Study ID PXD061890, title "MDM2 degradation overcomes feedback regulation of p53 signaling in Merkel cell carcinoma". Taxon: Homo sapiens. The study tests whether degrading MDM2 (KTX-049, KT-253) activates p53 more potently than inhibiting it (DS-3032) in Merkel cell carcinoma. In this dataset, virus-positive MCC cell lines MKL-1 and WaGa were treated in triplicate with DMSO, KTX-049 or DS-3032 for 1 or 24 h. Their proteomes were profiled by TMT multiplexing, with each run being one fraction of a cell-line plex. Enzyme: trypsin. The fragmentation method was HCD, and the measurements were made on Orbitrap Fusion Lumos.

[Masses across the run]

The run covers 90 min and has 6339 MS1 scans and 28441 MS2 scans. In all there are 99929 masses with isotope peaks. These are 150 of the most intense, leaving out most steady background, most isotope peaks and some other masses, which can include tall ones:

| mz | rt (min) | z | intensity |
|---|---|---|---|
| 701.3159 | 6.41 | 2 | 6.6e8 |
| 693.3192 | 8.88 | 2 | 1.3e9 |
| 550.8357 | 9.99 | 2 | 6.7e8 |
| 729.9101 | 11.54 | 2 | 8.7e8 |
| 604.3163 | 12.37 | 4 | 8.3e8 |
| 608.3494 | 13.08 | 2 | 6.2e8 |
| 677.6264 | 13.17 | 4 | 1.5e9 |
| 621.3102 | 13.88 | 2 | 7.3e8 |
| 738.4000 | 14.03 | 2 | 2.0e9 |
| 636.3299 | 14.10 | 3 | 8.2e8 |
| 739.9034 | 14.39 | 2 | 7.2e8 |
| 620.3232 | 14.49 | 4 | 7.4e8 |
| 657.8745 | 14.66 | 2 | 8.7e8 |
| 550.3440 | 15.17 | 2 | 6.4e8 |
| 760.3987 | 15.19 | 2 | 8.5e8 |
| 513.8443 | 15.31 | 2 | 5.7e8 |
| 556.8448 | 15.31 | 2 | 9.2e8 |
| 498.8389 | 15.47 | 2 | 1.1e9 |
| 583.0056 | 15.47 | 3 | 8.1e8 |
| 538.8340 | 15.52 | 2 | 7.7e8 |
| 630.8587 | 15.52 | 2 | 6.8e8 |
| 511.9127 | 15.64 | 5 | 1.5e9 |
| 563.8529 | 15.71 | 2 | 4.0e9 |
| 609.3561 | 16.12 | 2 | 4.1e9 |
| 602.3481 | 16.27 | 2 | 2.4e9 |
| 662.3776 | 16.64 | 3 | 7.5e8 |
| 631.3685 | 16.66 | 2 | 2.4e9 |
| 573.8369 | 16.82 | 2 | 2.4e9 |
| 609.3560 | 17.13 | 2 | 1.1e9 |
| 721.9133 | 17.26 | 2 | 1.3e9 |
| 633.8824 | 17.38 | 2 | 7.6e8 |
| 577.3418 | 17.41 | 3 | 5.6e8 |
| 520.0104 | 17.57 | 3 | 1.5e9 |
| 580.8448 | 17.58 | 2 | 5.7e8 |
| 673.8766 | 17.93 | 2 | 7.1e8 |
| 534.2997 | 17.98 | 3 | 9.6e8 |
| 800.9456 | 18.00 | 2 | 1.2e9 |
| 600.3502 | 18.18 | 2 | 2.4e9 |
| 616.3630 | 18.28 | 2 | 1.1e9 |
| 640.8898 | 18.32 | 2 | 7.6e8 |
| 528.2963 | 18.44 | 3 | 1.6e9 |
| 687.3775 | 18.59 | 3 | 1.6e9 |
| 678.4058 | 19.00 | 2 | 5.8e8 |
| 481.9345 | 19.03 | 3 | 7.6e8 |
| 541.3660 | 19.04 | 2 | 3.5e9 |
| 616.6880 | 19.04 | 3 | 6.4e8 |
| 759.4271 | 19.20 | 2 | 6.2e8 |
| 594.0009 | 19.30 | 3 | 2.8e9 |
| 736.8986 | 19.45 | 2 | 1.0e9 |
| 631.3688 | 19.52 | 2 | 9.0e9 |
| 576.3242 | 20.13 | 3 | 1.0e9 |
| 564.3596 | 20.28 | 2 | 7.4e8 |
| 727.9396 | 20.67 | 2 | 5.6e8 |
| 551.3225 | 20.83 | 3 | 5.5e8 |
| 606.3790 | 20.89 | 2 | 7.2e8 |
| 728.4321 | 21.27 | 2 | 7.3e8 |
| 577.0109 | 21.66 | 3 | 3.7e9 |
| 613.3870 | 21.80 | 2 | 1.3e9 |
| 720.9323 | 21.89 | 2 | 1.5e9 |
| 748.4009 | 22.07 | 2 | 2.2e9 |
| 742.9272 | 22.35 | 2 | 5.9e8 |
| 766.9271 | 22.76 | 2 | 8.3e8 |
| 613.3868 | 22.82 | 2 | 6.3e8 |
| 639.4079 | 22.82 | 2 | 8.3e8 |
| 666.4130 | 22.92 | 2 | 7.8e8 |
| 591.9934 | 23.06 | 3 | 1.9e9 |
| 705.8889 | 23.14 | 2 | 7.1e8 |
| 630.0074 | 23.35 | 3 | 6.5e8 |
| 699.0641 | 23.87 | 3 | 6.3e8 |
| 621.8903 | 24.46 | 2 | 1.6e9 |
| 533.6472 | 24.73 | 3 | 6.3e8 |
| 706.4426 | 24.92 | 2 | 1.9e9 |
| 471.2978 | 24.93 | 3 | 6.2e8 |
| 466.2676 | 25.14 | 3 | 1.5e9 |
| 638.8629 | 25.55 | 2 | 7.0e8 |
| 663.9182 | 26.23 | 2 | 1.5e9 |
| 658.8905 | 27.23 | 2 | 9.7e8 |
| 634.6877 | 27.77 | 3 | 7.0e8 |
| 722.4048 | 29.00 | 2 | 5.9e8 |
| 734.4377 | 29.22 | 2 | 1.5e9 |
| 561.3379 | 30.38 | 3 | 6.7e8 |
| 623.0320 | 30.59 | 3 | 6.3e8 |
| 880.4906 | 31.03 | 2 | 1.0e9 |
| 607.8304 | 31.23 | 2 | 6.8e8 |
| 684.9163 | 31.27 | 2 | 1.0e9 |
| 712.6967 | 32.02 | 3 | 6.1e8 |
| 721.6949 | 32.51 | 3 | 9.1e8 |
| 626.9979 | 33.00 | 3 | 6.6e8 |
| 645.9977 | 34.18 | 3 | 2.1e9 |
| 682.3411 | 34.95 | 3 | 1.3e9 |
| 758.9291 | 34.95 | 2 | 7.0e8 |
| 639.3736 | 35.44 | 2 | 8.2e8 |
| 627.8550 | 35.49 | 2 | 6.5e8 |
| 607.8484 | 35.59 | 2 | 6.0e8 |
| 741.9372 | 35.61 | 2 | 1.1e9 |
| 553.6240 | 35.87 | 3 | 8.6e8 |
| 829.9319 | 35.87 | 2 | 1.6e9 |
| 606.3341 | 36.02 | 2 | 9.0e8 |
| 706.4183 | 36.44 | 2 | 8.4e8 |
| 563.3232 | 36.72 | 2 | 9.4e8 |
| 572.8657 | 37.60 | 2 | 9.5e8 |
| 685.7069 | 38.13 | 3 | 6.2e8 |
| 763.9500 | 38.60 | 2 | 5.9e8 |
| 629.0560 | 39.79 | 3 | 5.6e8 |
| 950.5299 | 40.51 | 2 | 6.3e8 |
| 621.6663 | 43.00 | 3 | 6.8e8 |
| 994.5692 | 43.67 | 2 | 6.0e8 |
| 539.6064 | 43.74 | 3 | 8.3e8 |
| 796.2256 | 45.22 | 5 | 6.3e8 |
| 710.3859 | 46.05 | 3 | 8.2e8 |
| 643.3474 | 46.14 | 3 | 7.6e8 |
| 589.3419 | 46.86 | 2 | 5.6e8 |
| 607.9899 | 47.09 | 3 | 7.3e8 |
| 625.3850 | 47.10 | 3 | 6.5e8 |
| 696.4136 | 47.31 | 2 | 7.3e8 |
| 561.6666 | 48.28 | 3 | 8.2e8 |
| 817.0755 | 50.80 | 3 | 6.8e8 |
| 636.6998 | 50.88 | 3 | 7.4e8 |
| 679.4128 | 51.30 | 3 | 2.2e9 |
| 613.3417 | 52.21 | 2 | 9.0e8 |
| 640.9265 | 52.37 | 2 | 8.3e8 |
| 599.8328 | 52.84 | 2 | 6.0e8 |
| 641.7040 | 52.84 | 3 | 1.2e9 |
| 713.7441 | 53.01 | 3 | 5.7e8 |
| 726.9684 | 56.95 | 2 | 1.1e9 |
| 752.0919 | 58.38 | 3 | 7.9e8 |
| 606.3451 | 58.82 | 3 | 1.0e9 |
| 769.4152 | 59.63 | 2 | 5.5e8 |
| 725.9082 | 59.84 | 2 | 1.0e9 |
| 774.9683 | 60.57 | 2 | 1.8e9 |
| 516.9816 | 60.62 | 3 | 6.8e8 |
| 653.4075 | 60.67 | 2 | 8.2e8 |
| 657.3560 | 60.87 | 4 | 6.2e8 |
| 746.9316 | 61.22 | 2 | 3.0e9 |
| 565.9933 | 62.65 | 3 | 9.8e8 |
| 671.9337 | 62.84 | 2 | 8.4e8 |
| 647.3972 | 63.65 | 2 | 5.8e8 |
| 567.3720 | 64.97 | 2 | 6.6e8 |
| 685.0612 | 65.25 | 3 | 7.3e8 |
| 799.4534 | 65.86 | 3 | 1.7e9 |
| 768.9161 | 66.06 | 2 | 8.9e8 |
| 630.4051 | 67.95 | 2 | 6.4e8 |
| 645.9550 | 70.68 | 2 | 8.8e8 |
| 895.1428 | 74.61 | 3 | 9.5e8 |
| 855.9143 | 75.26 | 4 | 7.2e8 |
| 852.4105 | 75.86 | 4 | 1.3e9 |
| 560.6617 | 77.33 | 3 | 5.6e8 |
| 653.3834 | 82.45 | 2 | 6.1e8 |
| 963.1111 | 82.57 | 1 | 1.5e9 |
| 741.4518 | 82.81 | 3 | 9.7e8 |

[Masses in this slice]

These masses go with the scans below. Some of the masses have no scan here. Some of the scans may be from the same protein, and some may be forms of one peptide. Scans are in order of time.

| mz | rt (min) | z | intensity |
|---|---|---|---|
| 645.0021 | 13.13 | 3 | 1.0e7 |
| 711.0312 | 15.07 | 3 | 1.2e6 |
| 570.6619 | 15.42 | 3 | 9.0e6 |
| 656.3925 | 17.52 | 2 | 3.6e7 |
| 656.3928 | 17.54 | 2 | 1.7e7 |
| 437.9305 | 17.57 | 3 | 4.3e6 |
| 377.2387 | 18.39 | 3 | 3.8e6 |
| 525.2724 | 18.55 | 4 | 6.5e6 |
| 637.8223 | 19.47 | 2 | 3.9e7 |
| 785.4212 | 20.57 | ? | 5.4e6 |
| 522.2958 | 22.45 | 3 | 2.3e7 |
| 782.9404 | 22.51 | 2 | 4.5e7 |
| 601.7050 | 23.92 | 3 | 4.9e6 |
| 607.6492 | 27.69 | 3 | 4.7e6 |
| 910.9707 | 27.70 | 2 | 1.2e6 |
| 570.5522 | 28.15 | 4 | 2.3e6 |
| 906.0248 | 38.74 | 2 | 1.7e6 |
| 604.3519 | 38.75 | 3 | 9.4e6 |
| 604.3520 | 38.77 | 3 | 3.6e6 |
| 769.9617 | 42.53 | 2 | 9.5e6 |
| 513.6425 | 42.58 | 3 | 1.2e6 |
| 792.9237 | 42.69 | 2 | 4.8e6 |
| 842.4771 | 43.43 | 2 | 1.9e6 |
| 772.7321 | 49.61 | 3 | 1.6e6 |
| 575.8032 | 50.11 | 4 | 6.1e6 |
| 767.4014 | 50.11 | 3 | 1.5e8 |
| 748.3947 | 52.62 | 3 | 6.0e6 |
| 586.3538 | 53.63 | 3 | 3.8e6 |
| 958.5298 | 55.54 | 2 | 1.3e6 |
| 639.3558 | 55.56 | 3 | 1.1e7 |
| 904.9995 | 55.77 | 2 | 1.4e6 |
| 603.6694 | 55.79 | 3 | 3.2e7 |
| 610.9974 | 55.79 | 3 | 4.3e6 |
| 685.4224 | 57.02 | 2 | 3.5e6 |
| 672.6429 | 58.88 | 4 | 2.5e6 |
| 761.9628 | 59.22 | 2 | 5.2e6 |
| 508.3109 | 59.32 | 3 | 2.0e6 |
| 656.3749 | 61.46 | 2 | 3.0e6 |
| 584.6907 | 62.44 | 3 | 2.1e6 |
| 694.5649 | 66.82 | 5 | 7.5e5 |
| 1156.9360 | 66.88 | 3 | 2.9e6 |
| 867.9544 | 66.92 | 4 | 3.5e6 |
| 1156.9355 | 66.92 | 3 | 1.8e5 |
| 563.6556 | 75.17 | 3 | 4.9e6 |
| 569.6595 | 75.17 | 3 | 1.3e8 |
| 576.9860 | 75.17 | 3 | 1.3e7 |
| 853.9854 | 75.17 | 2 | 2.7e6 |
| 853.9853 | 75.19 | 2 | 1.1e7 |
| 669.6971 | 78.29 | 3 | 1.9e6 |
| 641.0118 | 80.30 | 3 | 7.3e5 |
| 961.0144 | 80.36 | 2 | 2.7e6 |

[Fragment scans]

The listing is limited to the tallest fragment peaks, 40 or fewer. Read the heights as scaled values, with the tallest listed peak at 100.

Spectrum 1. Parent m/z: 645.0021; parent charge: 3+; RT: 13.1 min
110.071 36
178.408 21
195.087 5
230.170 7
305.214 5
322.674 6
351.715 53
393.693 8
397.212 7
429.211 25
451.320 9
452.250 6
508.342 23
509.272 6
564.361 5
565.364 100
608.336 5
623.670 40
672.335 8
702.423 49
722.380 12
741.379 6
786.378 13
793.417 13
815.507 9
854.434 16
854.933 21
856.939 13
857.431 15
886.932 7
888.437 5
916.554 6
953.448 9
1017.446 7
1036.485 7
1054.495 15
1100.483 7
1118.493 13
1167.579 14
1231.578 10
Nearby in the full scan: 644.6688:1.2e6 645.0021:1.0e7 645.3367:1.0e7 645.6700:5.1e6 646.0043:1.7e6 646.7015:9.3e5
Labelled peaks: Imm-H = 110.071; internal-HG = 195.087; tag ion = 305.214; y4++ = 351.715; y1 = 451.320; b1 = 452.250; y2 = 508.342; b2 = 509.272; y3 = 565.364; b3-CH4SO = 608.336; precursor-CH4SO+++ = 623.670; b3 = 672.335; y4 = 702.423; b4-CH4SO = 722.380; y11++ = 741.379; b4 = 786.378; b5-CH4SO = 793.417; y5 = 815.507; y6 = 916.554; b6-CH4SO = 953.448; b6 = 1017.446; b7-CH4SO = 1054.495; b7-H2O = 1100.483; b7 = 1118.493; b8-CH4SO = 1167.579; b8 = 1231.578
Possible peptides:
1. [+304.2071]-M[+15.9949]GYNAC[+57.0215]TLHGGK[+304.2071] | 99%

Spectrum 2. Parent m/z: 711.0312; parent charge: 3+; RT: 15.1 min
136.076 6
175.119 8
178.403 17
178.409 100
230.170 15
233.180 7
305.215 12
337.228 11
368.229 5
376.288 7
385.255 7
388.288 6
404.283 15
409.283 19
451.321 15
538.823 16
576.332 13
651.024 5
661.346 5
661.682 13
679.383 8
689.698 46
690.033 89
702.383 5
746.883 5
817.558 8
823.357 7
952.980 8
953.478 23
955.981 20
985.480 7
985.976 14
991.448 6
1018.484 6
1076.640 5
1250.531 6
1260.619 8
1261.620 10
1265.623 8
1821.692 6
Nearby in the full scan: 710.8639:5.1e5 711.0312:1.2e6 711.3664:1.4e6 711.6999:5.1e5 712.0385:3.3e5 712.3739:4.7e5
Labelled peaks: y1 = 175.119; tag ion = 305.215; y3-NH3 = 368.229; a1 = 376.288; y3 = 385.255; b1 = 404.283; y4++ = 409.283; y7++ = 538.823; b3 = 576.332; precursor-CH4SO+++ = 689.698; precursor-CH4SO+++ 13C = 690.033; y4 = 817.558; b7-CH4SO = 991.448; y7 = 1076.640; b10-CH4SO = 1250.531
Possible peptides:
1. [+304.2071]-VGDC[+57.0215]M[+15.9949]GDSGDK[+304.2071]PLR | 90%

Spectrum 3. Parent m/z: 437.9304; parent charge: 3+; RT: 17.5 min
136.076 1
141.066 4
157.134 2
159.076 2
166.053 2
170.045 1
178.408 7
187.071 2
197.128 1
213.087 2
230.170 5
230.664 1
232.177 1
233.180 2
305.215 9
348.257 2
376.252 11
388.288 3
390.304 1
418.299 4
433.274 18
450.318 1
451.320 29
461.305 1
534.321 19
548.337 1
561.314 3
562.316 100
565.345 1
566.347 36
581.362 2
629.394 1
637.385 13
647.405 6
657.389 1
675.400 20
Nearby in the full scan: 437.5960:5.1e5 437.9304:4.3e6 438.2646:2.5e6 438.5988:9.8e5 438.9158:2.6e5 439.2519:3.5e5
Labelled peaks: internal-GE-CO = 159.076; internal-GE = 187.071; tag ion = 305.215; a1 = 348.257; b1 = 376.252; b2 = 433.274; y1 = 451.320; a3 = 534.321; y2-H2O = 548.337; b3 = 562.316; y2 = 566.347; y3 = 637.385; a4 = 647.405; b4-H2O = 657.389; b4 = 675.400
Possible peptides:
1. [+304.2071]-AGELADK[+304.2071] | 99%

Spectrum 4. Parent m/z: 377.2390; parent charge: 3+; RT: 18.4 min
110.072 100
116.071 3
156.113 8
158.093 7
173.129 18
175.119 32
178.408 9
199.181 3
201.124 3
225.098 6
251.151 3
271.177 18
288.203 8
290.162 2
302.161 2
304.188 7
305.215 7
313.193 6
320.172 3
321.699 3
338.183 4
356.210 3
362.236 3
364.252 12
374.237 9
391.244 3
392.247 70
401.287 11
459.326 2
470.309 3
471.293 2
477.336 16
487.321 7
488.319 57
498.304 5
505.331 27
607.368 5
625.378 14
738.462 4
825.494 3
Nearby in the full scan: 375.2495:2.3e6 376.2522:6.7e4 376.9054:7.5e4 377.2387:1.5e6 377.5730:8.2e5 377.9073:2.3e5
Labelled peaks: Imm-H = 110.072; y1-NH3 = 158.093; internal-SI-CO = 173.129; y1 = 175.119; internal-SI = 201.124; internal-HS = 225.098; internal-LH = 251.151; y2-NH3 = 271.177; y2 = 288.203; y5-H2O++ = 304.188; tag ion = 305.215; y5++ = 313.193; internal-LHS-H2O = 320.172; b3++ = 321.699; internal-LHS = 338.183; b4-H2O++ = 356.210; a1 = 364.252; b1 = 392.247; y3 = 401.287; y4-H2O = 470.309; y4-NH3 = 471.293; a2 = 477.336; b2-H2O = 487.321; y4 = 488.319; b2 = 505.331; y5-H2O = 607.368; y5 = 625.378; y6 = 738.462
Possible peptides:
1. [+304.2071]-SLHSIIR | 99%

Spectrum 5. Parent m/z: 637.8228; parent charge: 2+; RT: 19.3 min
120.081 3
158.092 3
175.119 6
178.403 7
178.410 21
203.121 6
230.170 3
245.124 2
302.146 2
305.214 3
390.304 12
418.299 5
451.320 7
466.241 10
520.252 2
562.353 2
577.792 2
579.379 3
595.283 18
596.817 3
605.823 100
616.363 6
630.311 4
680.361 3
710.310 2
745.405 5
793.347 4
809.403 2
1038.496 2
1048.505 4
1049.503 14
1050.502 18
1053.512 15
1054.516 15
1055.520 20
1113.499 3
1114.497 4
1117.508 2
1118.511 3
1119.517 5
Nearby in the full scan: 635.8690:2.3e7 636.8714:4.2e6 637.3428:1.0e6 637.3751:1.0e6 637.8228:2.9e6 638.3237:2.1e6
Labelled peaks: Imm-F = 120.081; y1-NH3 = 158.092; y1 = 175.119; y2-NH3 = 245.124; y3-NH3 = 302.146; tag ion = 305.214; a1 = 390.304; b1 = 418.299; y4 = 466.241; y5 = 595.283; precursor-CH4SO++ = 605.823; b3-CH4SO = 616.363; b3 = 680.361; y6 = 710.310; b4-CH4SO = 745.405; y7-CH4SO = 793.347; b4 = 809.403
Possible peptides:
1. [+304.2071]-IM[+15.9949]DEFGSR | 99%

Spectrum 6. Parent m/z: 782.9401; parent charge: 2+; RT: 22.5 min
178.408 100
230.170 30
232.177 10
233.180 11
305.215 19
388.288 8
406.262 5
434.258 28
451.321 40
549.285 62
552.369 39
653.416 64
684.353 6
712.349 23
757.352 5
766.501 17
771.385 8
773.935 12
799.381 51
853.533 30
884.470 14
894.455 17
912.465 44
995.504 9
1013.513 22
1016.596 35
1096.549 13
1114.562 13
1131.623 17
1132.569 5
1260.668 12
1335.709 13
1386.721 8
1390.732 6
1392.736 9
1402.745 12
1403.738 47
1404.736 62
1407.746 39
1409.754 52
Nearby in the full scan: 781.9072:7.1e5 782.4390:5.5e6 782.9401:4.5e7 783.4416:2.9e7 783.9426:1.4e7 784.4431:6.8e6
Labelled peaks: tag ion = 305.215; a1 = 406.262; b1 = 434.258; y1 = 451.321; b2 = 549.285; y2 = 552.369; y3 = 653.416; a3 = 684.353; b3 = 712.349; y4 = 766.501; a4 = 771.385; precursor-H2O++ = 773.935; b4 = 799.381; y5 = 853.533; a5 = 884.470; b5-H2O = 894.455; b5 = 912.465; b6-H2O = 995.504; b6 = 1013.513; y6 = 1016.596; b7-H2O = 1096.549; b7 = 1114.562; y7 = 1131.623
Possible peptides:
1. [+304.2071]-EDYSITTK[+304.2071] | 99%

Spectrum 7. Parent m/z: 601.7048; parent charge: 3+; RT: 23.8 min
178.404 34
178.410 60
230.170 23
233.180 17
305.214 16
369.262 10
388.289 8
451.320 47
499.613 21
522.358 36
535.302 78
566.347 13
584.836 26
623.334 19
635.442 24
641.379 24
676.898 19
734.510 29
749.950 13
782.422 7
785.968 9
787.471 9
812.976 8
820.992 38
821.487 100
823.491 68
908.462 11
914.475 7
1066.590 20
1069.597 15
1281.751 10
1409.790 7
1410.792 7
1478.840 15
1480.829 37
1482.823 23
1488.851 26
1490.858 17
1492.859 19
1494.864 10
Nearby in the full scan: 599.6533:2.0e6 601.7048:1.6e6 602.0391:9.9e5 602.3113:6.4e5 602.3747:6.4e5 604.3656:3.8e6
Labelled peaks: tag ion = 305.214; b1++ = 369.262; y1 = 451.320; y2 = 522.358; b4++ = 535.302; b5++ = 584.836; y3 = 635.442; b6++ = 641.379; b7++ = 676.898; y4 = 734.510; y7 = 1066.590; b4 = 1069.597; b6 = 1281.751
Possible peptides:
1. [+304.2071]-K[+304.2071]GC[+57.0215]DVLAK[+304.2071] | 99%

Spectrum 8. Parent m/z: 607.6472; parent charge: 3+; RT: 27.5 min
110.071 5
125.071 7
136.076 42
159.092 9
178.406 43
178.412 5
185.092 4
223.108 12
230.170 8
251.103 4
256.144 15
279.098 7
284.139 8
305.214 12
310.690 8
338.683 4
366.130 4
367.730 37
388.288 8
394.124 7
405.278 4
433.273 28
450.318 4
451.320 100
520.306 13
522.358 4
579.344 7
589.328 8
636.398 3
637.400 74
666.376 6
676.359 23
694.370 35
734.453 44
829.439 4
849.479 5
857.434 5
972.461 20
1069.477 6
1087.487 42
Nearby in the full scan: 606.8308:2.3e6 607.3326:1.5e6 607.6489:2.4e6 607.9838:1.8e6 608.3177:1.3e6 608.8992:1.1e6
Labelled peaks: Imm-Y = 136.076; Imm-W = 159.092; internal-SY-CO = 223.108; internal-SY = 251.103; internal-PW-CO = 256.144; internal-YD = 279.098; internal-PW = 284.139; tag ion = 305.214; y2-NH3++ = 310.690; internal-SYD = 366.130; y3++ = 367.730; internal-YDD = 394.124; a1 = 405.278; b1 = 433.273; y1 = 451.320; b2 = 520.306; a3 = 579.344; b3-H2O = 589.328; y2 = 637.400; a4 = 666.376; b4-H2O = 676.359; b4 = 694.370; y3 = 734.453; a5 = 829.439; y4 = 849.479; b5 = 857.434; b6 = 972.461; b7-H2O = 1069.477; b7 = 1087.487
Possible peptides:
1. [+304.2071]-QSSSYDDPWK[+304.2071] | 99%

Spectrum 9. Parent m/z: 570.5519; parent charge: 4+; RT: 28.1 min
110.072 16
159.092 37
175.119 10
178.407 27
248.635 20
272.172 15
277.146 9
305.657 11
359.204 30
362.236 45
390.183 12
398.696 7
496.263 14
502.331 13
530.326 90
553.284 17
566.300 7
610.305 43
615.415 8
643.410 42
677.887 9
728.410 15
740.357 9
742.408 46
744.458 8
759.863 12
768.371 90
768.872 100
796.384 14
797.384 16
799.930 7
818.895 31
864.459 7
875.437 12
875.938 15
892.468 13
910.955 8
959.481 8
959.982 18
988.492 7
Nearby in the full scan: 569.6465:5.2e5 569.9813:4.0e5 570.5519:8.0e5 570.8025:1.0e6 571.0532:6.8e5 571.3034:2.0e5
Labelled peaks: Imm-H = 110.072; Imm-W = 159.092; y1 = 175.119; y4++ = 248.635; y2 = 272.172; y5++ = 277.146; y6++ = 305.657; y3 = 359.204; b1 = 362.236; y7-NH3++ = 390.183; y7++ = 398.696; y4 = 496.263; a3 = 502.331; b3 = 530.326; y5 = 553.284; precursor-NH3++++ = 566.300; y6 = 610.305; a4 = 615.415; b4 = 643.410; b10++ = 677.887; internal-PIRDEE = 740.357; b11++ = 742.408; b5 = 744.458; y13-NH3++ = 759.863; y13++ = 768.371; y13++ 13C = 768.872; y7 = 796.384; y14++ = 818.895; y15++ = 875.437; y15++ 13C = 875.938; b14++ = 892.468; y16++ = 910.955; y17++ = 959.481; y17++ 13C = 959.982
Possible peptides:
1. [+304.2071]-GPALTPIRDEEWGGHSPR | 99%

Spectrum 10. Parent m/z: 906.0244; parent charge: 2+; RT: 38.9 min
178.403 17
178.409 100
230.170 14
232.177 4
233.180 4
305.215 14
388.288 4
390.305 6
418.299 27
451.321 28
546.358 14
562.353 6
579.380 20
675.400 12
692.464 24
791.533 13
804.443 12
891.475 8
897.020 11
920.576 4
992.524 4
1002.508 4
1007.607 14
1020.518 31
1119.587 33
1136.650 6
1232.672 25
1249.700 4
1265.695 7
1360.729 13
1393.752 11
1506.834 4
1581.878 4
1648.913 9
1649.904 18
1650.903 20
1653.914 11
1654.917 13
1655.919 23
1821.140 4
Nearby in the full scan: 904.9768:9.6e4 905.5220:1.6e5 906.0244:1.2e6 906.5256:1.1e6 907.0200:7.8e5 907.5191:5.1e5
Labelled peaks: tag ion = 305.215; a1 = 390.305; b1 = 418.299; y1 = 451.321; b2 = 546.358; y2-NH3 = 562.353; y2 = 579.380; b3 = 675.400; y3 = 692.464; y4 = 791.533; b4 = 804.443; b5 = 891.475; precursor-H2O++ = 897.020; y5 = 920.576; a6 = 992.524; b6-H2O = 1002.508; y6 = 1007.607; b6 = 1020.518; b7 = 1119.587; y7 = 1136.650; b8 = 1232.672; y8 = 1265.695; b9 = 1360.729; y9 = 1393.752
Possible peptides:
1. [+304.2071]-LQEESEVLQK[+304.2071] | 99%

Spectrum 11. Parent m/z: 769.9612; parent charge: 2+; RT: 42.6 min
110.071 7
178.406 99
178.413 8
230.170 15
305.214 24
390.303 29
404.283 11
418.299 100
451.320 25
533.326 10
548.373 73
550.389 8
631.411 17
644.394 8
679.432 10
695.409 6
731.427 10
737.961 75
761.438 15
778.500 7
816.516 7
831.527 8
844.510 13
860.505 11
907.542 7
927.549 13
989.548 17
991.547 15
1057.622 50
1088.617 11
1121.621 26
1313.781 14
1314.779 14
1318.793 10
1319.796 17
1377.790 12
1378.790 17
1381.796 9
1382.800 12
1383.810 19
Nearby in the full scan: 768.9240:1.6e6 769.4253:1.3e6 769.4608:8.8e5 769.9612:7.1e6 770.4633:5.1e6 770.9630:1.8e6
Labelled peaks: tag ion = 305.214; a1 = 390.303; b1 = 418.299; y1 = 451.320; y2 = 548.373; y3-CH4SO = 631.411; b3 = 644.394; y3 = 695.409; b4 = 731.427; precursor-CH4SO++ = 737.961; a5 = 816.516; y5-CH4SO = 831.527; b5 = 844.510; b6-CH4SO = 927.549; b6 = 991.547; y7-CH4SO = 1057.622; y7 = 1121.621
Possible peptides:
1. [+304.2071]-LPESLM[+15.9949]PK[+304.2071] | 99%

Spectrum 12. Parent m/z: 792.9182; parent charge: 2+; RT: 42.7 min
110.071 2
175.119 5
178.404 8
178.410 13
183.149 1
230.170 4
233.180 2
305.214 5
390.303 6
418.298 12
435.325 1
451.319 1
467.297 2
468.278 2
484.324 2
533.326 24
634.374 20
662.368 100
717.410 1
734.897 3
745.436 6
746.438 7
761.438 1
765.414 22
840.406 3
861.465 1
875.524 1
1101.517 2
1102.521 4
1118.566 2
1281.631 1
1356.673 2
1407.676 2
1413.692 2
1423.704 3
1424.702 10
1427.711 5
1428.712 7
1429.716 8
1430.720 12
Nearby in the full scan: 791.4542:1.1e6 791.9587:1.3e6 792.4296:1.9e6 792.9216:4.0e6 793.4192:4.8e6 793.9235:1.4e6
Labelled peaks: y1 = 175.119; tag ion = 305.214; y4-NH3 = 467.297; b1 = 468.278; y4 = 484.324; y6 = 745.436; b4 = 840.406; b6 = 1101.517
Possible peptides:
1. [+304.2071]-YQEDFNPLVR | 90%

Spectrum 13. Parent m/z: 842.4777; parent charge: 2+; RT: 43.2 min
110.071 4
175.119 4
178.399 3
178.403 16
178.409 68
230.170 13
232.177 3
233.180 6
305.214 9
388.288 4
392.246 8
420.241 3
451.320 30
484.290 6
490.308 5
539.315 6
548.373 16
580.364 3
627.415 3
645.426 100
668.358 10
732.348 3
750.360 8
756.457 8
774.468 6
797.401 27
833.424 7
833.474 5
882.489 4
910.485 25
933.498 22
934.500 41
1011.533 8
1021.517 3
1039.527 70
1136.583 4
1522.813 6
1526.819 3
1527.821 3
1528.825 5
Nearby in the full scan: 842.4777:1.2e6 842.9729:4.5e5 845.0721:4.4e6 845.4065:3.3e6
Labelled peaks: tag ion = 305.214; b1 = 392.246; y1 = 451.320; b2 = 539.315; y2 = 548.373; y3-H2O = 627.415; y3 = 645.426; b3 = 668.358; y4-H2O = 756.457; y4 = 774.468; b4 = 797.401; precursor-H2O++ = 833.474; a5 = 882.489; b5 = 910.485; a6 = 1011.533; b6-H2O = 1021.517; b6 = 1039.527; b7 = 1136.583
Possible peptides:
1. [+304.2071]-SFEELEPPK[+304.2071] | 99%

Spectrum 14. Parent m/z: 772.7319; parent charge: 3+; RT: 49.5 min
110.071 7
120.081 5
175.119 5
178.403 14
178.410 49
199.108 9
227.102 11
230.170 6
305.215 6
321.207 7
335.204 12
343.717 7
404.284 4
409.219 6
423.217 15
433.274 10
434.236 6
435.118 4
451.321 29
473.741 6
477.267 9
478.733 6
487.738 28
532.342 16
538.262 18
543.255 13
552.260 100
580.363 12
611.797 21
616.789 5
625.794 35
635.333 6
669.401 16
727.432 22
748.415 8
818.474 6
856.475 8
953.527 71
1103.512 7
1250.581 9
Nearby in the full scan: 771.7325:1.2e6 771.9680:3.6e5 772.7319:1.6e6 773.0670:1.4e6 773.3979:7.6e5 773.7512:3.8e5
Labelled peaks: -
Possible peptides: none found

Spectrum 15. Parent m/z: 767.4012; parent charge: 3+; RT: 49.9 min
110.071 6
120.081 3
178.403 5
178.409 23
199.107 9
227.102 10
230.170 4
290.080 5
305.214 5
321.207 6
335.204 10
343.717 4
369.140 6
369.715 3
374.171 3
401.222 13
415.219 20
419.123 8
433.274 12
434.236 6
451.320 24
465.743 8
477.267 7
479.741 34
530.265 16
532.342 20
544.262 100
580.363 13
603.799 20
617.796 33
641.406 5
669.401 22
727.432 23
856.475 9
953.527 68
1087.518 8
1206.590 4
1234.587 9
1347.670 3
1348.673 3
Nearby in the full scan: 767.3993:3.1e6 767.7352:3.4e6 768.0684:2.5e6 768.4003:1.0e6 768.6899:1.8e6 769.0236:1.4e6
Labelled peaks: Imm-H = 110.071; Imm-F = 120.081; internal-PE-CO = 199.107; internal-PE = 227.102; internal-C[+57.0215]E = 290.080; tag ion = 305.214; b3++ = 335.204; internal-PEF = 374.171; b4++ = 415.219; internal-C[+57.0215]EE = 419.123; b1 = 433.274; y1 = 451.320; y5++ = 477.267; b5++ = 479.741; b2 = 532.342; b6++ = 544.262; y2 = 580.363; b7++ = 617.796; a3 = 641.406; b3 = 669.401; y3 = 727.432; y4 = 856.475; y5 = 953.527; b6 = 1087.518; a7 = 1206.590; b7 = 1234.587; b8 = 1347.670; b8 13C = 1348.673
Possible peptides:
1. [+304.2071]-QVHC[+57.0215]EEFIPEFEK[+304.2071] | 99%

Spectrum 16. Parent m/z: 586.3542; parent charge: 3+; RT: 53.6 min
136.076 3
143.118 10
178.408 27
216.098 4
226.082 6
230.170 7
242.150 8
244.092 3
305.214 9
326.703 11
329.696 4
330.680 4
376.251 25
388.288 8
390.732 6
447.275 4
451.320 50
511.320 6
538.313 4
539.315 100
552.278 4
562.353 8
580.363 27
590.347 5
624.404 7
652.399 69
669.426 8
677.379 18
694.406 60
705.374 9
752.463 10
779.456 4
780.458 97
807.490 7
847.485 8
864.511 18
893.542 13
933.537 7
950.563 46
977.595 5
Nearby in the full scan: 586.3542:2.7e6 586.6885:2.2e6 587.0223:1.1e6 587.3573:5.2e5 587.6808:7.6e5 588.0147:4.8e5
Labelled peaks: Imm-Y = 136.076; internal-NE-CO = 216.098; internal-NE-H2O = 226.082; internal-LQ = 242.150; internal-NE = 244.092; tag ion = 305.214; b1 = 376.251; y1 = 451.320; a2 = 511.320; b2 = 539.315; y2-H2O = 562.353; y2 = 580.363; a3 = 624.404; b3 = 652.399; y3-NH3 = 677.379; y3 = 694.406; a4 = 752.463; b4 = 780.458; y4 = 807.490; y5-NH3 = 847.485; y5 = 864.511; b5 = 893.542; b6-NH3 = 933.537; b6 = 950.563; y6 = 977.595
Possible peptides:
1. [+304.2071]-AYLQLGINEK[+304.2071] | 99%

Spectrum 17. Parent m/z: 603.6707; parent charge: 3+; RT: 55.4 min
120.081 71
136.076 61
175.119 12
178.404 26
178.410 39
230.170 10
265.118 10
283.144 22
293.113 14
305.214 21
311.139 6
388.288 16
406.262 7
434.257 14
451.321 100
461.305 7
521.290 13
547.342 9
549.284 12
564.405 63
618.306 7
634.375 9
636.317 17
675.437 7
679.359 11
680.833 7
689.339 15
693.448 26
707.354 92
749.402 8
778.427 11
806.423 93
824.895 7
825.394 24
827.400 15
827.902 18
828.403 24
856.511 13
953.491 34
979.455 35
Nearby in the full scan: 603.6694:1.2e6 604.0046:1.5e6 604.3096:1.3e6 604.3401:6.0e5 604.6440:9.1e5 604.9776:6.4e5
Labelled peaks: Imm-F = 120.081; Imm-Y = 136.076; internal-YE-CO = 265.118; internal-FY-CO = 283.144; internal-YE = 293.113; tag ion = 305.214; internal-FY = 311.139; a1 = 406.262; b1 = 434.257; y1 = 451.321; a2 = 521.290; b2 = 549.284; y2 = 564.405; b3-H2O = 618.306; b3 = 636.317; y3-H2O = 675.437; a4 = 679.359; b4-H2O = 689.339; y3 = 693.448; b4 = 707.354; a5 = 778.427; b5 = 806.423; y4 = 856.511; b6 = 953.491
Possible peptides:
1. [+304.2071]-EDSAVFYELK[+304.2071] | 99%

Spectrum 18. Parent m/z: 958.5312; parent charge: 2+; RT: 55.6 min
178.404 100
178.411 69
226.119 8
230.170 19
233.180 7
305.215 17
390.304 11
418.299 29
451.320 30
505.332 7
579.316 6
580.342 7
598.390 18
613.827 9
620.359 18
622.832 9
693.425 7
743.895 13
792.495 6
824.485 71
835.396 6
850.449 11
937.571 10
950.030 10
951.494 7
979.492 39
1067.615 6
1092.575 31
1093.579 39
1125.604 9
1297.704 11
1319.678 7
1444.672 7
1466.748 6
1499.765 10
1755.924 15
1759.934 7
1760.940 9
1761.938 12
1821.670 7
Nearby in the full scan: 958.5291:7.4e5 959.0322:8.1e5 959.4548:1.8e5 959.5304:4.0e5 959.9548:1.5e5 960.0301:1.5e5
Labelled peaks: tag ion = 305.215; a1 = 390.304; b1 = 418.299; y1 = 451.320; b2 = 505.332; y2 = 598.390; b3 = 620.359; y4 = 824.485; b5 = 850.449; y5 = 937.571; a6 = 951.494; b6 = 979.492; b7 = 1092.575; b7 13C = 1093.579
Possible peptides:
1. [+304.2071]-ISDTEELPEFK[+304.2071] | 99%

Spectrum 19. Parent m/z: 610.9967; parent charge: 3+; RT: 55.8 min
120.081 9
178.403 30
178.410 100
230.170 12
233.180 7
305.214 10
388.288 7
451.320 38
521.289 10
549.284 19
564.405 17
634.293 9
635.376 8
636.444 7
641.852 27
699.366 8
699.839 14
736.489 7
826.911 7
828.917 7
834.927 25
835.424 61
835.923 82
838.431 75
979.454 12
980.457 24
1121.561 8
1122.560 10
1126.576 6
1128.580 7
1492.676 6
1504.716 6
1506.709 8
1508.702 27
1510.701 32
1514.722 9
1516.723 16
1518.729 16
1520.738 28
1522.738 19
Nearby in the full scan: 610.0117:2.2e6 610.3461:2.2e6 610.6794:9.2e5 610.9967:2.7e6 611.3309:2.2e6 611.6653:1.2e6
Labelled peaks: Imm-F = 120.081; tag ion = 305.214; y1 = 451.320; a2 = 521.289; b2 = 549.284; y2 = 564.405; y8++ = 641.852; y9++ = 699.366
Possible peptides:
1. [+304.2071]-EDSAVFYELK[+304.2071] with a sodium ion in place of a proton (+21.982 Da) (unlocalised) | 40%

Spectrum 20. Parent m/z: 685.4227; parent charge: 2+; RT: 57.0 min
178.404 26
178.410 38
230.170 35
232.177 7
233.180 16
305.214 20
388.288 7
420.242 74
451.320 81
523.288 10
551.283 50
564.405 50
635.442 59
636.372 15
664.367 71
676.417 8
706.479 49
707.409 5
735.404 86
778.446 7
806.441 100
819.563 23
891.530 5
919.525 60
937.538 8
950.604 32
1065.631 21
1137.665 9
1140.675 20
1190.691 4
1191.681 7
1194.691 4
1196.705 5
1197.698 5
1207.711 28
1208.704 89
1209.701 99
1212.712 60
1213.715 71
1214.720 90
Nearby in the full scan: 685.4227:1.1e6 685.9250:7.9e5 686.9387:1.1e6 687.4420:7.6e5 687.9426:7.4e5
Labelled peaks: tag ion = 305.214; b1 = 420.242; y1 = 451.320; a2 = 523.288; b2 = 551.283; y2 = 564.405; y3 = 635.442; a3 = 636.372; b3 = 664.367; precursor-H2O++ = 676.417; y4 = 706.479; a4 = 707.409; b4 = 735.404; a5 = 778.446; b5 = 806.441; y5 = 819.563; a6 = 891.530; b6 = 919.525; y6 = 950.604
Possible peptides:
1. [+304.2071]-DMLAALK[+304.2071] | 99%

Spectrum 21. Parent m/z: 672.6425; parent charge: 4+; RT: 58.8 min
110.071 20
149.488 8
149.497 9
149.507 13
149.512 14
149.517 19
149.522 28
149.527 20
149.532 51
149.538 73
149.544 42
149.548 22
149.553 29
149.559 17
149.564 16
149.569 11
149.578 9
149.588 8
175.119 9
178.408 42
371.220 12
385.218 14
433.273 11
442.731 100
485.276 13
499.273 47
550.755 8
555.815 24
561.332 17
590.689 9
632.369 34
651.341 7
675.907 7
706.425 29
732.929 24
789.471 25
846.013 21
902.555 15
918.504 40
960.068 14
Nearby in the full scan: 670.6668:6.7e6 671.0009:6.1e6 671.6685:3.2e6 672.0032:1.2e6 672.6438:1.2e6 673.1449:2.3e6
Labelled peaks: Imm-H = 110.071; y1 = 175.119; b4++ = 385.218; b1 = 433.273; b5++ = 442.731; b6++ = 499.273; b7++ = 555.815; b2 = 561.332; b10+++ = 590.689; b3 = 632.369; y9++ = 675.907; y6 = 706.425; y10++ = 732.929; y11++ = 789.471; y12++ = 846.013; y13++ = 902.555; y8 = 918.504; y14++ = 960.068
Possible peptides:
1. [+304.2071]-QQAHDLLINK[+304.2071]PDGTFLLR | 99%

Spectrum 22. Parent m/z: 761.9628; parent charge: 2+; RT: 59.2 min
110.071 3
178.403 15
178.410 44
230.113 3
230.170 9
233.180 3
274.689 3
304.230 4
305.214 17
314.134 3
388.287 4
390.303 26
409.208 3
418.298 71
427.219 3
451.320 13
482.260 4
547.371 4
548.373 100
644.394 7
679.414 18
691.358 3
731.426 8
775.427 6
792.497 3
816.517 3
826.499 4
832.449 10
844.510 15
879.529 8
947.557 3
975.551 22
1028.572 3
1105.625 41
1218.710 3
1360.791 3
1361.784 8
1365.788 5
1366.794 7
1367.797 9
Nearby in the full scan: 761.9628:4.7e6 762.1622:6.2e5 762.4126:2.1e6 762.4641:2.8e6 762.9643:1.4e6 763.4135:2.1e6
Against scan 11, this peptide measures about 16.00 Da lighter. The peaks in common include scan 11's b1, b3, b4, b5, y1 and y2. Moved by the same mass: scan 11's b6 to 975.551, y3 to 679.414, y7 to 1105.625.
Labelled peaks: tag ion = 305.214; internal-PES = 314.134; a1 = 390.303; b1 = 418.298; internal-PESL = 427.219; y1 = 451.320; y2 = 548.373; b3 = 644.394; y3 = 679.414; b4 = 731.426; y4 = 792.497; a5 = 816.517; b5-H2O = 826.499; b5 = 844.510; y5 = 879.529; a6 = 947.557; b6 = 975.551; y7 = 1105.625
Possible peptides:
1. [+304.2071]-LPESLMPK[+304.2071] | 99%

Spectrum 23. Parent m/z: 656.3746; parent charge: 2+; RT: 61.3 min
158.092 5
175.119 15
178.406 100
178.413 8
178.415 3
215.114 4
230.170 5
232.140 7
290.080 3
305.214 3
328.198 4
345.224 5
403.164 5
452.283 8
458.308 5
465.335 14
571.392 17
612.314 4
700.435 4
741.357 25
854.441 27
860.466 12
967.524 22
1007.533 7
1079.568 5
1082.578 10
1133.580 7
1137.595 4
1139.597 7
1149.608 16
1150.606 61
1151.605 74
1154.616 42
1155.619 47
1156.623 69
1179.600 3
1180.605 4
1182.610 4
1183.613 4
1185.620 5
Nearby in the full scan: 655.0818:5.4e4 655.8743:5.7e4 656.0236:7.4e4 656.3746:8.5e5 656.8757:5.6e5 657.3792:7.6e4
Labelled peaks: y1-NH3 = 158.092; y1 = 175.119; y2-NH3 = 215.114; y2 = 232.140; tag ion = 305.214; y3-NH3 = 328.198; y3 = 345.224; internal-C[+57.0215]EL = 403.164; b1 = 452.283; y4 = 458.308; y5 = 571.392; b2 = 612.314; y6 = 700.435; b3 = 741.357; b4 = 854.441; y7 = 860.466; b5 = 967.524
Possible peptides:
1. [+304.2071]-FC[+57.0215]ELLIGR | 99%

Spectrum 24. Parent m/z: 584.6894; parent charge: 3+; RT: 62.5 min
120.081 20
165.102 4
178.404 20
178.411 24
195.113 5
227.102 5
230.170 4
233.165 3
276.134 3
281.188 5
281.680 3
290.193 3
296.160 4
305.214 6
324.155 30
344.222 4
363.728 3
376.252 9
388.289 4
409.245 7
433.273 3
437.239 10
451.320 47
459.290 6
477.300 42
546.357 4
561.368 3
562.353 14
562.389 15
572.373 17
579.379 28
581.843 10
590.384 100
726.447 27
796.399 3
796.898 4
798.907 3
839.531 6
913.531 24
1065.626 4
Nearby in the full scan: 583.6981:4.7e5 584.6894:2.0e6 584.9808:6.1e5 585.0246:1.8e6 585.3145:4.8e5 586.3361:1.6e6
Labelled peaks: Imm-F = 120.081; internal-PP = 195.113; internal-PE = 227.102; internal-FQ = 276.134; y2-NH3++ = 281.680; y2++ = 290.193; tag ion = 305.214; internal-PPE = 324.155; y3++ = 363.728; b1 = 376.252; internal-TIPP = 409.245; internal-IPPE = 437.239; y1 = 451.320; b2-H2O = 459.290; b2 = 477.300; y2-H2O = 561.368; y2-NH3 = 562.353; a3 = 562.389; b3-H2O = 572.373; y2 = 579.379; y7++ = 581.843; b3 = 590.384; y3 = 726.447; y4 = 839.531; b6 = 913.531; y6 = 1065.626
Possible peptides:
1. [+304.2071]-ATIPPEIFQK[+304.2071] | 99%

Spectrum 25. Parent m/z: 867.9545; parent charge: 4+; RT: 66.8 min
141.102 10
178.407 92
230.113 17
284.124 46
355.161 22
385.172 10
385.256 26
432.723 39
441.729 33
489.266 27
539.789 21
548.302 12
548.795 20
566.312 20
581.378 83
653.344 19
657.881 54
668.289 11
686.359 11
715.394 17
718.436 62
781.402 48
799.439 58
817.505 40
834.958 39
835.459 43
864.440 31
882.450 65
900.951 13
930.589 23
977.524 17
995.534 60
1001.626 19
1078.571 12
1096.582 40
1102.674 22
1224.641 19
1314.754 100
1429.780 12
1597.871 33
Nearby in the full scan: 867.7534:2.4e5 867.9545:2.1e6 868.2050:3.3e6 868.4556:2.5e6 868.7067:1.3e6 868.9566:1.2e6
Labelled peaks: internal-QT = 230.113; internal-PAD = 284.124; internal-APAD = 355.161; internal-PDTA = 385.172; y3 = 385.256; b3-H2O = 548.302; b3 = 566.312; y5 = 581.378; b4 = 653.344; y12++ = 657.881; y13++ = 715.394; y6 = 718.436; b5 = 781.402; y15++ = 799.439; y7 = 817.505; y16++ = 834.958; y16++ 13C = 835.459; b6-H2O = 864.440; b6 = 882.450; y8 = 930.589; b7-H2O = 977.524; b7 = 995.534; y9 = 1001.626; b8-H2O = 1078.571; b8 = 1096.582; y10 = 1102.674; b9 = 1224.641; y12 = 1314.754; y13 = 1429.780; y15 = 1597.871
Possible peptides:
1. [+304.2071]-SSSSQTLTQFDSNIAPADPDTAIVHPVPIR | 99%

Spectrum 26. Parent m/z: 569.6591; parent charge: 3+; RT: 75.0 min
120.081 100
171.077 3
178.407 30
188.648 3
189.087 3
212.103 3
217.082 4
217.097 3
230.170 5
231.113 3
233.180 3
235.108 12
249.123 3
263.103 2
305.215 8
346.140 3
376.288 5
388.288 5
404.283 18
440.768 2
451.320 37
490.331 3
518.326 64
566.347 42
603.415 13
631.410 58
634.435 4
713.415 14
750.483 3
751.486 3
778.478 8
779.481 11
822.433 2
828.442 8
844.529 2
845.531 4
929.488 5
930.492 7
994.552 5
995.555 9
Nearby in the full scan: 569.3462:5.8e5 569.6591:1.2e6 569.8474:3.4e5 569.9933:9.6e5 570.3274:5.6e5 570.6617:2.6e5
Labelled peaks: Imm-F = 120.081; internal-TD-CO = 189.087; internal-TD = 217.082; internal-FT-H2O = 231.113; internal-DF-CO = 235.108; internal-FT = 249.123; internal-DF = 263.103; tag ion = 305.215; a1 = 376.288; b1 = 404.283; y1 = 451.320; a2 = 490.331; b2 = 518.326; y2 = 566.347; a3 = 603.415; b3 = 631.410; y3 = 713.415; a4 = 750.483; b4 = 778.478; y4 = 828.442; y5 = 929.488; b6 = 994.552
Possible peptides:
1. [+304.2071]-VNLFTDFDK[+304.2071] | 99%

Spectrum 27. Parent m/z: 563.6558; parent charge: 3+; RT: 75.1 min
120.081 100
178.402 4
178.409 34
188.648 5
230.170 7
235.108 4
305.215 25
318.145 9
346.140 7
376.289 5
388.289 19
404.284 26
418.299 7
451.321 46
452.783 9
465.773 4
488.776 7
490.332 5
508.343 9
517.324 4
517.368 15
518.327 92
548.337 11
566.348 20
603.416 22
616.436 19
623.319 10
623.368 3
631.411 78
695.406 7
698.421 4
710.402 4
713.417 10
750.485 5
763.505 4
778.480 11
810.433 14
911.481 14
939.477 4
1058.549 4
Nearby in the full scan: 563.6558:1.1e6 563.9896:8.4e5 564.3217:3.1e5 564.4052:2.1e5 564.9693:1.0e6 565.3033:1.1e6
Compared with scan 26, this peptide measures about 18.01 Da lighter. Shared peaks include scan 26's b1, b2, b3, b4, y1, y2 and y3. Shifted by that mass: that scan's y4 to 810.433, y5 to 911.481.
Labelled peaks: Imm-F = 120.081; tag ion = 305.215; internal-FTD[-18.0106] = 346.140; a1 = 376.289; b1 = 404.284; y1 = 451.321; a2 = 490.332; b2 = 518.327; y2-H2O = 548.337; y2 = 566.348; a3 = 603.416; b3 = 631.411; y3-H2O = 695.406; y3 = 713.417; a4 = 750.485; b4 = 778.480; y4 = 810.433; y5 = 911.481; y6 = 1058.549
Possible peptides:
1. [+304.2071]-VNLFTD[-18.0106]FDK[+304.2071] | 75%
2. [+304.2071]-VNLFT[-18.0106]DFDK[+304.2071] | 10%
The doubt is over which residue is modified.

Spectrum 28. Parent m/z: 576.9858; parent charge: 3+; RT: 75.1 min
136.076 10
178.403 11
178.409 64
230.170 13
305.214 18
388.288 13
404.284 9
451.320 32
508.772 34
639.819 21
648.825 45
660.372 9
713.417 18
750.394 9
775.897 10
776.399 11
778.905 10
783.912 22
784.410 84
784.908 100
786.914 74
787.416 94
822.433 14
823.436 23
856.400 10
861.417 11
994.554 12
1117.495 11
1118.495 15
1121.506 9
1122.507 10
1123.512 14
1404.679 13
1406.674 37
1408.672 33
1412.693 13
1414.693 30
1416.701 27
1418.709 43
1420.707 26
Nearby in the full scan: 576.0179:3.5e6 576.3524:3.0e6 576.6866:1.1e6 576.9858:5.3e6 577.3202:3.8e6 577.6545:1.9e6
Labelled peaks: tag ion = 305.214; b1 = 404.284; y1 = 451.320; y3 = 713.417
Possible peptides:
1. [+304.2071]-VNLFTDFDK[+304.2071], carrying a sodium ion in place of a proton (+21.982 Da) at an undetermined site | 25%

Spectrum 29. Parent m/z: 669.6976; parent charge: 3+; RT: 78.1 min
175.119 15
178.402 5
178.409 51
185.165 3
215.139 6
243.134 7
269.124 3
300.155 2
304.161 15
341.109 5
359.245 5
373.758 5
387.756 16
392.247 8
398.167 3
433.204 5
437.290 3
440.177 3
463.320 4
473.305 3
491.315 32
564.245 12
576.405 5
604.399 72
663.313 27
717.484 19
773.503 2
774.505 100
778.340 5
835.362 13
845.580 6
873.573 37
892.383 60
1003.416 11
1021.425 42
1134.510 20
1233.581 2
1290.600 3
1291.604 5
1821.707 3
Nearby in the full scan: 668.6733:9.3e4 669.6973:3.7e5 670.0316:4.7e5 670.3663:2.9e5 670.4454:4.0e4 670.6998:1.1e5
Labelled peaks: y1 = 175.119; internal-IE-CO = 215.139; internal-IE = 243.134; internal-IEG = 300.155; y2 = 304.161; b1 = 392.247; y3 = 433.204; a2 = 463.320; b2-H2O = 473.305; b2 = 491.315; y4 = 564.245; a3 = 576.405; b3 = 604.399; y5 = 663.313; b4 = 717.484; b5 = 774.505; y6 = 778.340; y7 = 835.362; a6 = 845.580; b6 = 873.573; y8 = 892.383; y9-H2O = 1003.416; y9 = 1021.425; y10 = 1134.510; y11 = 1233.581; y12 = 1290.600
Possible peptides:
1. [+304.2071]-SVIIGVIEGGDVMEER | 99%

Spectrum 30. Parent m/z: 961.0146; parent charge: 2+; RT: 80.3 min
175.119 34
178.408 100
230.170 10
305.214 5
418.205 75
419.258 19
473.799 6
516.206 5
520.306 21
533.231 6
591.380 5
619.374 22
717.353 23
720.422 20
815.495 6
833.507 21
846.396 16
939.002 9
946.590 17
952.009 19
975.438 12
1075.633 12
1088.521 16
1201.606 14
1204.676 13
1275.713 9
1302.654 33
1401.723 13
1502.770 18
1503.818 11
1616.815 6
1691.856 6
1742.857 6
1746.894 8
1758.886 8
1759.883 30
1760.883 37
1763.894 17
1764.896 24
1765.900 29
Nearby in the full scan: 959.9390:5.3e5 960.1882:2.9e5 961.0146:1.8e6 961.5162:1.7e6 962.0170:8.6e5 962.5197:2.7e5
Labelled peaks: y1 = 175.119; tag ion = 305.214; y3 = 418.205; b1 = 419.258; y4-NH3 = 516.206; b2 = 520.306; y4 = 533.231; a3 = 591.380; b3 = 619.374; y6 = 717.353; b4 = 720.422; b5-H2O = 815.495; b5 = 833.507; y7 = 846.396; b6 = 946.590; precursor-H2O++ = 952.009; y8 = 975.438; b7 = 1075.633; y9 = 1088.521; y10 = 1201.606; b8 = 1204.676; b9 = 1275.713; y11 = 1302.654; y12 = 1401.723; y13 = 1502.770; b11 = 1503.818; b13 = 1746.894
Possible peptides:
1. [+304.2071]-NTVTLLEEALDQDR | 99%

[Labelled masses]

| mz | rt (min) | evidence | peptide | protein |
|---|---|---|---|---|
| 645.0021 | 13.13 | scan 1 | [+304.2071]-M[+15.9949]GYNAC[+57.0215]TLHGGK[+304.2071] | DDX23 |
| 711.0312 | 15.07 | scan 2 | [+304.2071]-VGDC[+57.0215]M[+15.9949]GDSGDK[+304.2071]PLR | SLC20A1 |
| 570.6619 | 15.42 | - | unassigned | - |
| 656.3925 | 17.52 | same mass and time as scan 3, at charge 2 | [+304.2071]-AGELADK[+304.2071] | DDX23 |
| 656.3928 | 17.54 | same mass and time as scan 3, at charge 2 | [+304.2071]-AGELADK[+304.2071] | DDX23 |
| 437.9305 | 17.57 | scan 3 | [+304.2071]-AGELADK[+304.2071] | DDX23 |
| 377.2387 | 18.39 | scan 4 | [+304.2071]-SLHSIIR | TTLL12 |
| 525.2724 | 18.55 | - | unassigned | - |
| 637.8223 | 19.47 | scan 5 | [+304.2071]-IM[+15.9949]DEFGSR | TTLL12 |
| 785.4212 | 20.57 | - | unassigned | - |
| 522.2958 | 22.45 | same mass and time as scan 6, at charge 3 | [+304.2071]-EDYSITTK[+304.2071] | DDX23 |
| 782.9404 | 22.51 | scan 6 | [+304.2071]-EDYSITTK[+304.2071] | DDX23 |
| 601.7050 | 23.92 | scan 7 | [+304.2071]-K[+304.2071]GC[+57.0215]DVLAK[+304.2071] | DDX23 |
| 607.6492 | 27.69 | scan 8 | [+304.2071]-QSSSYDDPWK[+304.2071] | REPS1 |
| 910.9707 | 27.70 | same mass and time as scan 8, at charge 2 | [+304.2071]-QSSSYDDPWK[+304.2071] | REPS1 |
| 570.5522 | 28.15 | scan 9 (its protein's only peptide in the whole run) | [+304.2071]-GPALTPIRDEEWGGHSPR | LSR (rests on one peptide) |
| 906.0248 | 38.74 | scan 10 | [+304.2071]-LQEESEVLQK[+304.2071] | QTRT2 |
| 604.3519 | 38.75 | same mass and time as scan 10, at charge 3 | [+304.2071]-LQEESEVLQK[+304.2071] | QTRT2 |
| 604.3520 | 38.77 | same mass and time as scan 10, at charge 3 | [+304.2071]-LQEESEVLQK[+304.2071] | QTRT2 |
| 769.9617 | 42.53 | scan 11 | [+304.2071]-LPESLM[+15.9949]PK[+304.2071] | REPS1 |
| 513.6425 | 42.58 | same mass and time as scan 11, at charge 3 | [+304.2071]-LPESLM[+15.9949]PK[+304.2071] | REPS1 |
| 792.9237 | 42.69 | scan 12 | [+304.2071]-YQEDFNPLVR | QTRT2 |
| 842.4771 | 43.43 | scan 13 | [+304.2071]-SFEELEPPK[+304.2071] | PHKB |
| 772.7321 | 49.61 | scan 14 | unassigned | - |
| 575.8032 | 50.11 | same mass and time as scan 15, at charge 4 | [+304.2071]-QVHC[+57.0215]EEFIPEFEK[+304.2071] | TTLL12 |
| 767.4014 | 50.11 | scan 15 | [+304.2071]-QVHC[+57.0215]EEFIPEFEK[+304.2071] | TTLL12 |
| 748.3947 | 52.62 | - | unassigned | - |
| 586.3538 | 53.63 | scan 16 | [+304.2071]-AYLQLGINEK[+304.2071] | PHKB |
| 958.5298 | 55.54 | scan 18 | [+304.2071]-ISDTEELPEFK[+304.2071] | PHKB |
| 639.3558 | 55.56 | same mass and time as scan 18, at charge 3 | [+304.2071]-ISDTEELPEFK[+304.2071] | PHKB |
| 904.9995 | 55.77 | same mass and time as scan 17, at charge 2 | [+304.2071]-EDSAVFYELK[+304.2071] | DDX23 |
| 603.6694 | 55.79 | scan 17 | [+304.2071]-EDSAVFYELK[+304.2071] | DDX23 |
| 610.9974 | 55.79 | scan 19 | [+304.2071]-EDSAVFYELK[+304.2071] + a sodium ion in place of a proton (+21.982 Da) (site open) (only a guess) | DDX23, if the peptide is right |
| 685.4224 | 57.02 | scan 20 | [+304.2071]-DMLAALK[+304.2071] | PHKB (or a close relative) |
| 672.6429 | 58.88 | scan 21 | [+304.2071]-QQAHDLLINK[+304.2071]PDGTFLLR | STAT5A (or a close relative) |
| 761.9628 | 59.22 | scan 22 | [+304.2071]-LPESLMPK[+304.2071] | REPS1 |
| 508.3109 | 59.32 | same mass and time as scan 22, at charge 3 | [+304.2071]-LPESLMPK[+304.2071] | REPS1 |
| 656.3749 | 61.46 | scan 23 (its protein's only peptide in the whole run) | [+304.2071]-FC[+57.0215]ELLIGR | ANKRD17 (rests on one peptide) |
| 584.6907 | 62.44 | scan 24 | [+304.2071]-ATIPPEIFQK[+304.2071] | ASAP1 |
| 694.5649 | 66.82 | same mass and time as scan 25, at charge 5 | [+304.2071]-SSSSQTLTQFDSNIAPADPDTAIVHPVPIR | REPS1 |
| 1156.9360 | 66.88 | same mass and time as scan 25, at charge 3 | [+304.2071]-SSSSQTLTQFDSNIAPADPDTAIVHPVPIR | REPS1 |
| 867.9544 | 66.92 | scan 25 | [+304.2071]-SSSSQTLTQFDSNIAPADPDTAIVHPVPIR | REPS1 |
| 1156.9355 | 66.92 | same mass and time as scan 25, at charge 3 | [+304.2071]-SSSSQTLTQFDSNIAPADPDTAIVHPVPIR | REPS1 |
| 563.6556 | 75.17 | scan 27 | [+304.2071]-VNLFTD[-18.0106]FDK[+304.2071] (site uncertain) | EIF3B |
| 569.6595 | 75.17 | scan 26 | [+304.2071]-VNLFTDFDK[+304.2071] | EIF3B |
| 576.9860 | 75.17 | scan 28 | [+304.2071]-VNLFTDFDK[+304.2071] with a sodium ion in place of a proton (+21.982 Da) (unlocalised) (only a guess) | EIF3B, if the peptide is right |
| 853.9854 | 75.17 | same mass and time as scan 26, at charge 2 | [+304.2071]-VNLFTDFDK[+304.2071] | EIF3B |
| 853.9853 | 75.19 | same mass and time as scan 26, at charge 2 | [+304.2071]-VNLFTDFDK[+304.2071] | EIF3B |
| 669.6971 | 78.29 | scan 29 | [+304.2071]-SVIIGVIEGGDVMEER | QTRT2 |
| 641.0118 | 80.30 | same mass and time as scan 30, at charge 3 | [+304.2071]-NTVTLLEEALDQDR | ASAP1 |
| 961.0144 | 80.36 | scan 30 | [+304.2071]-NTVTLLEEALDQDR | ASAP1 |

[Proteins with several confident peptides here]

- Scans 1, 3, 6, 7 and 17: 5 peptides of Probable ATP-dependent RNA helicase DDX23 (DDX23, Q9BUQ8). These scans cover residues 2-8, 375-382, 675-682, 687-698 and 771-780 of its 820 residues. Scan 19 may belong here too.
- Scans 4, 5 and 15: 3 peptides of Tubulin--tyrosine ligase-like protein 12 (TTLL12, Q14166). These scans cover residues 193-200, 434-440 and 525-537 of its 644 residues.
- Scans 8, 11, 22 and 25: 3 peptides of RalBP1-associated Eps domain-containing protein 1 (REPS1, Q96D71). These scans cover residues 271-280, 363-370 and 428-457 of its 796 residues.
- Scans 10, 12 and 29: 3 peptides of Queuine tRNA-ribosyltransferase accessory subunit 2 (QTRT2, Q9H974). These scans cover residues 177-202 and 340-349 of its 415 residues.
- Scans 13, 16, 18 and 20: 4 peptides of Phosphorylase b kinase regulatory subunit beta (PHKB, Q93100). These scans cover residues 537-546, 636-642 and 673-692 of its 1093 residues. 1 of the peptides could also come from a close relative.
- Scans 24 and 30: 2 peptides of Arf-GAP with SH3 domain, ANK repeat and PH domain-containing protein 1 (ASAP1, Q9ULH1). These scans cover residues 55-68 and 914-923 of its 1129 residues.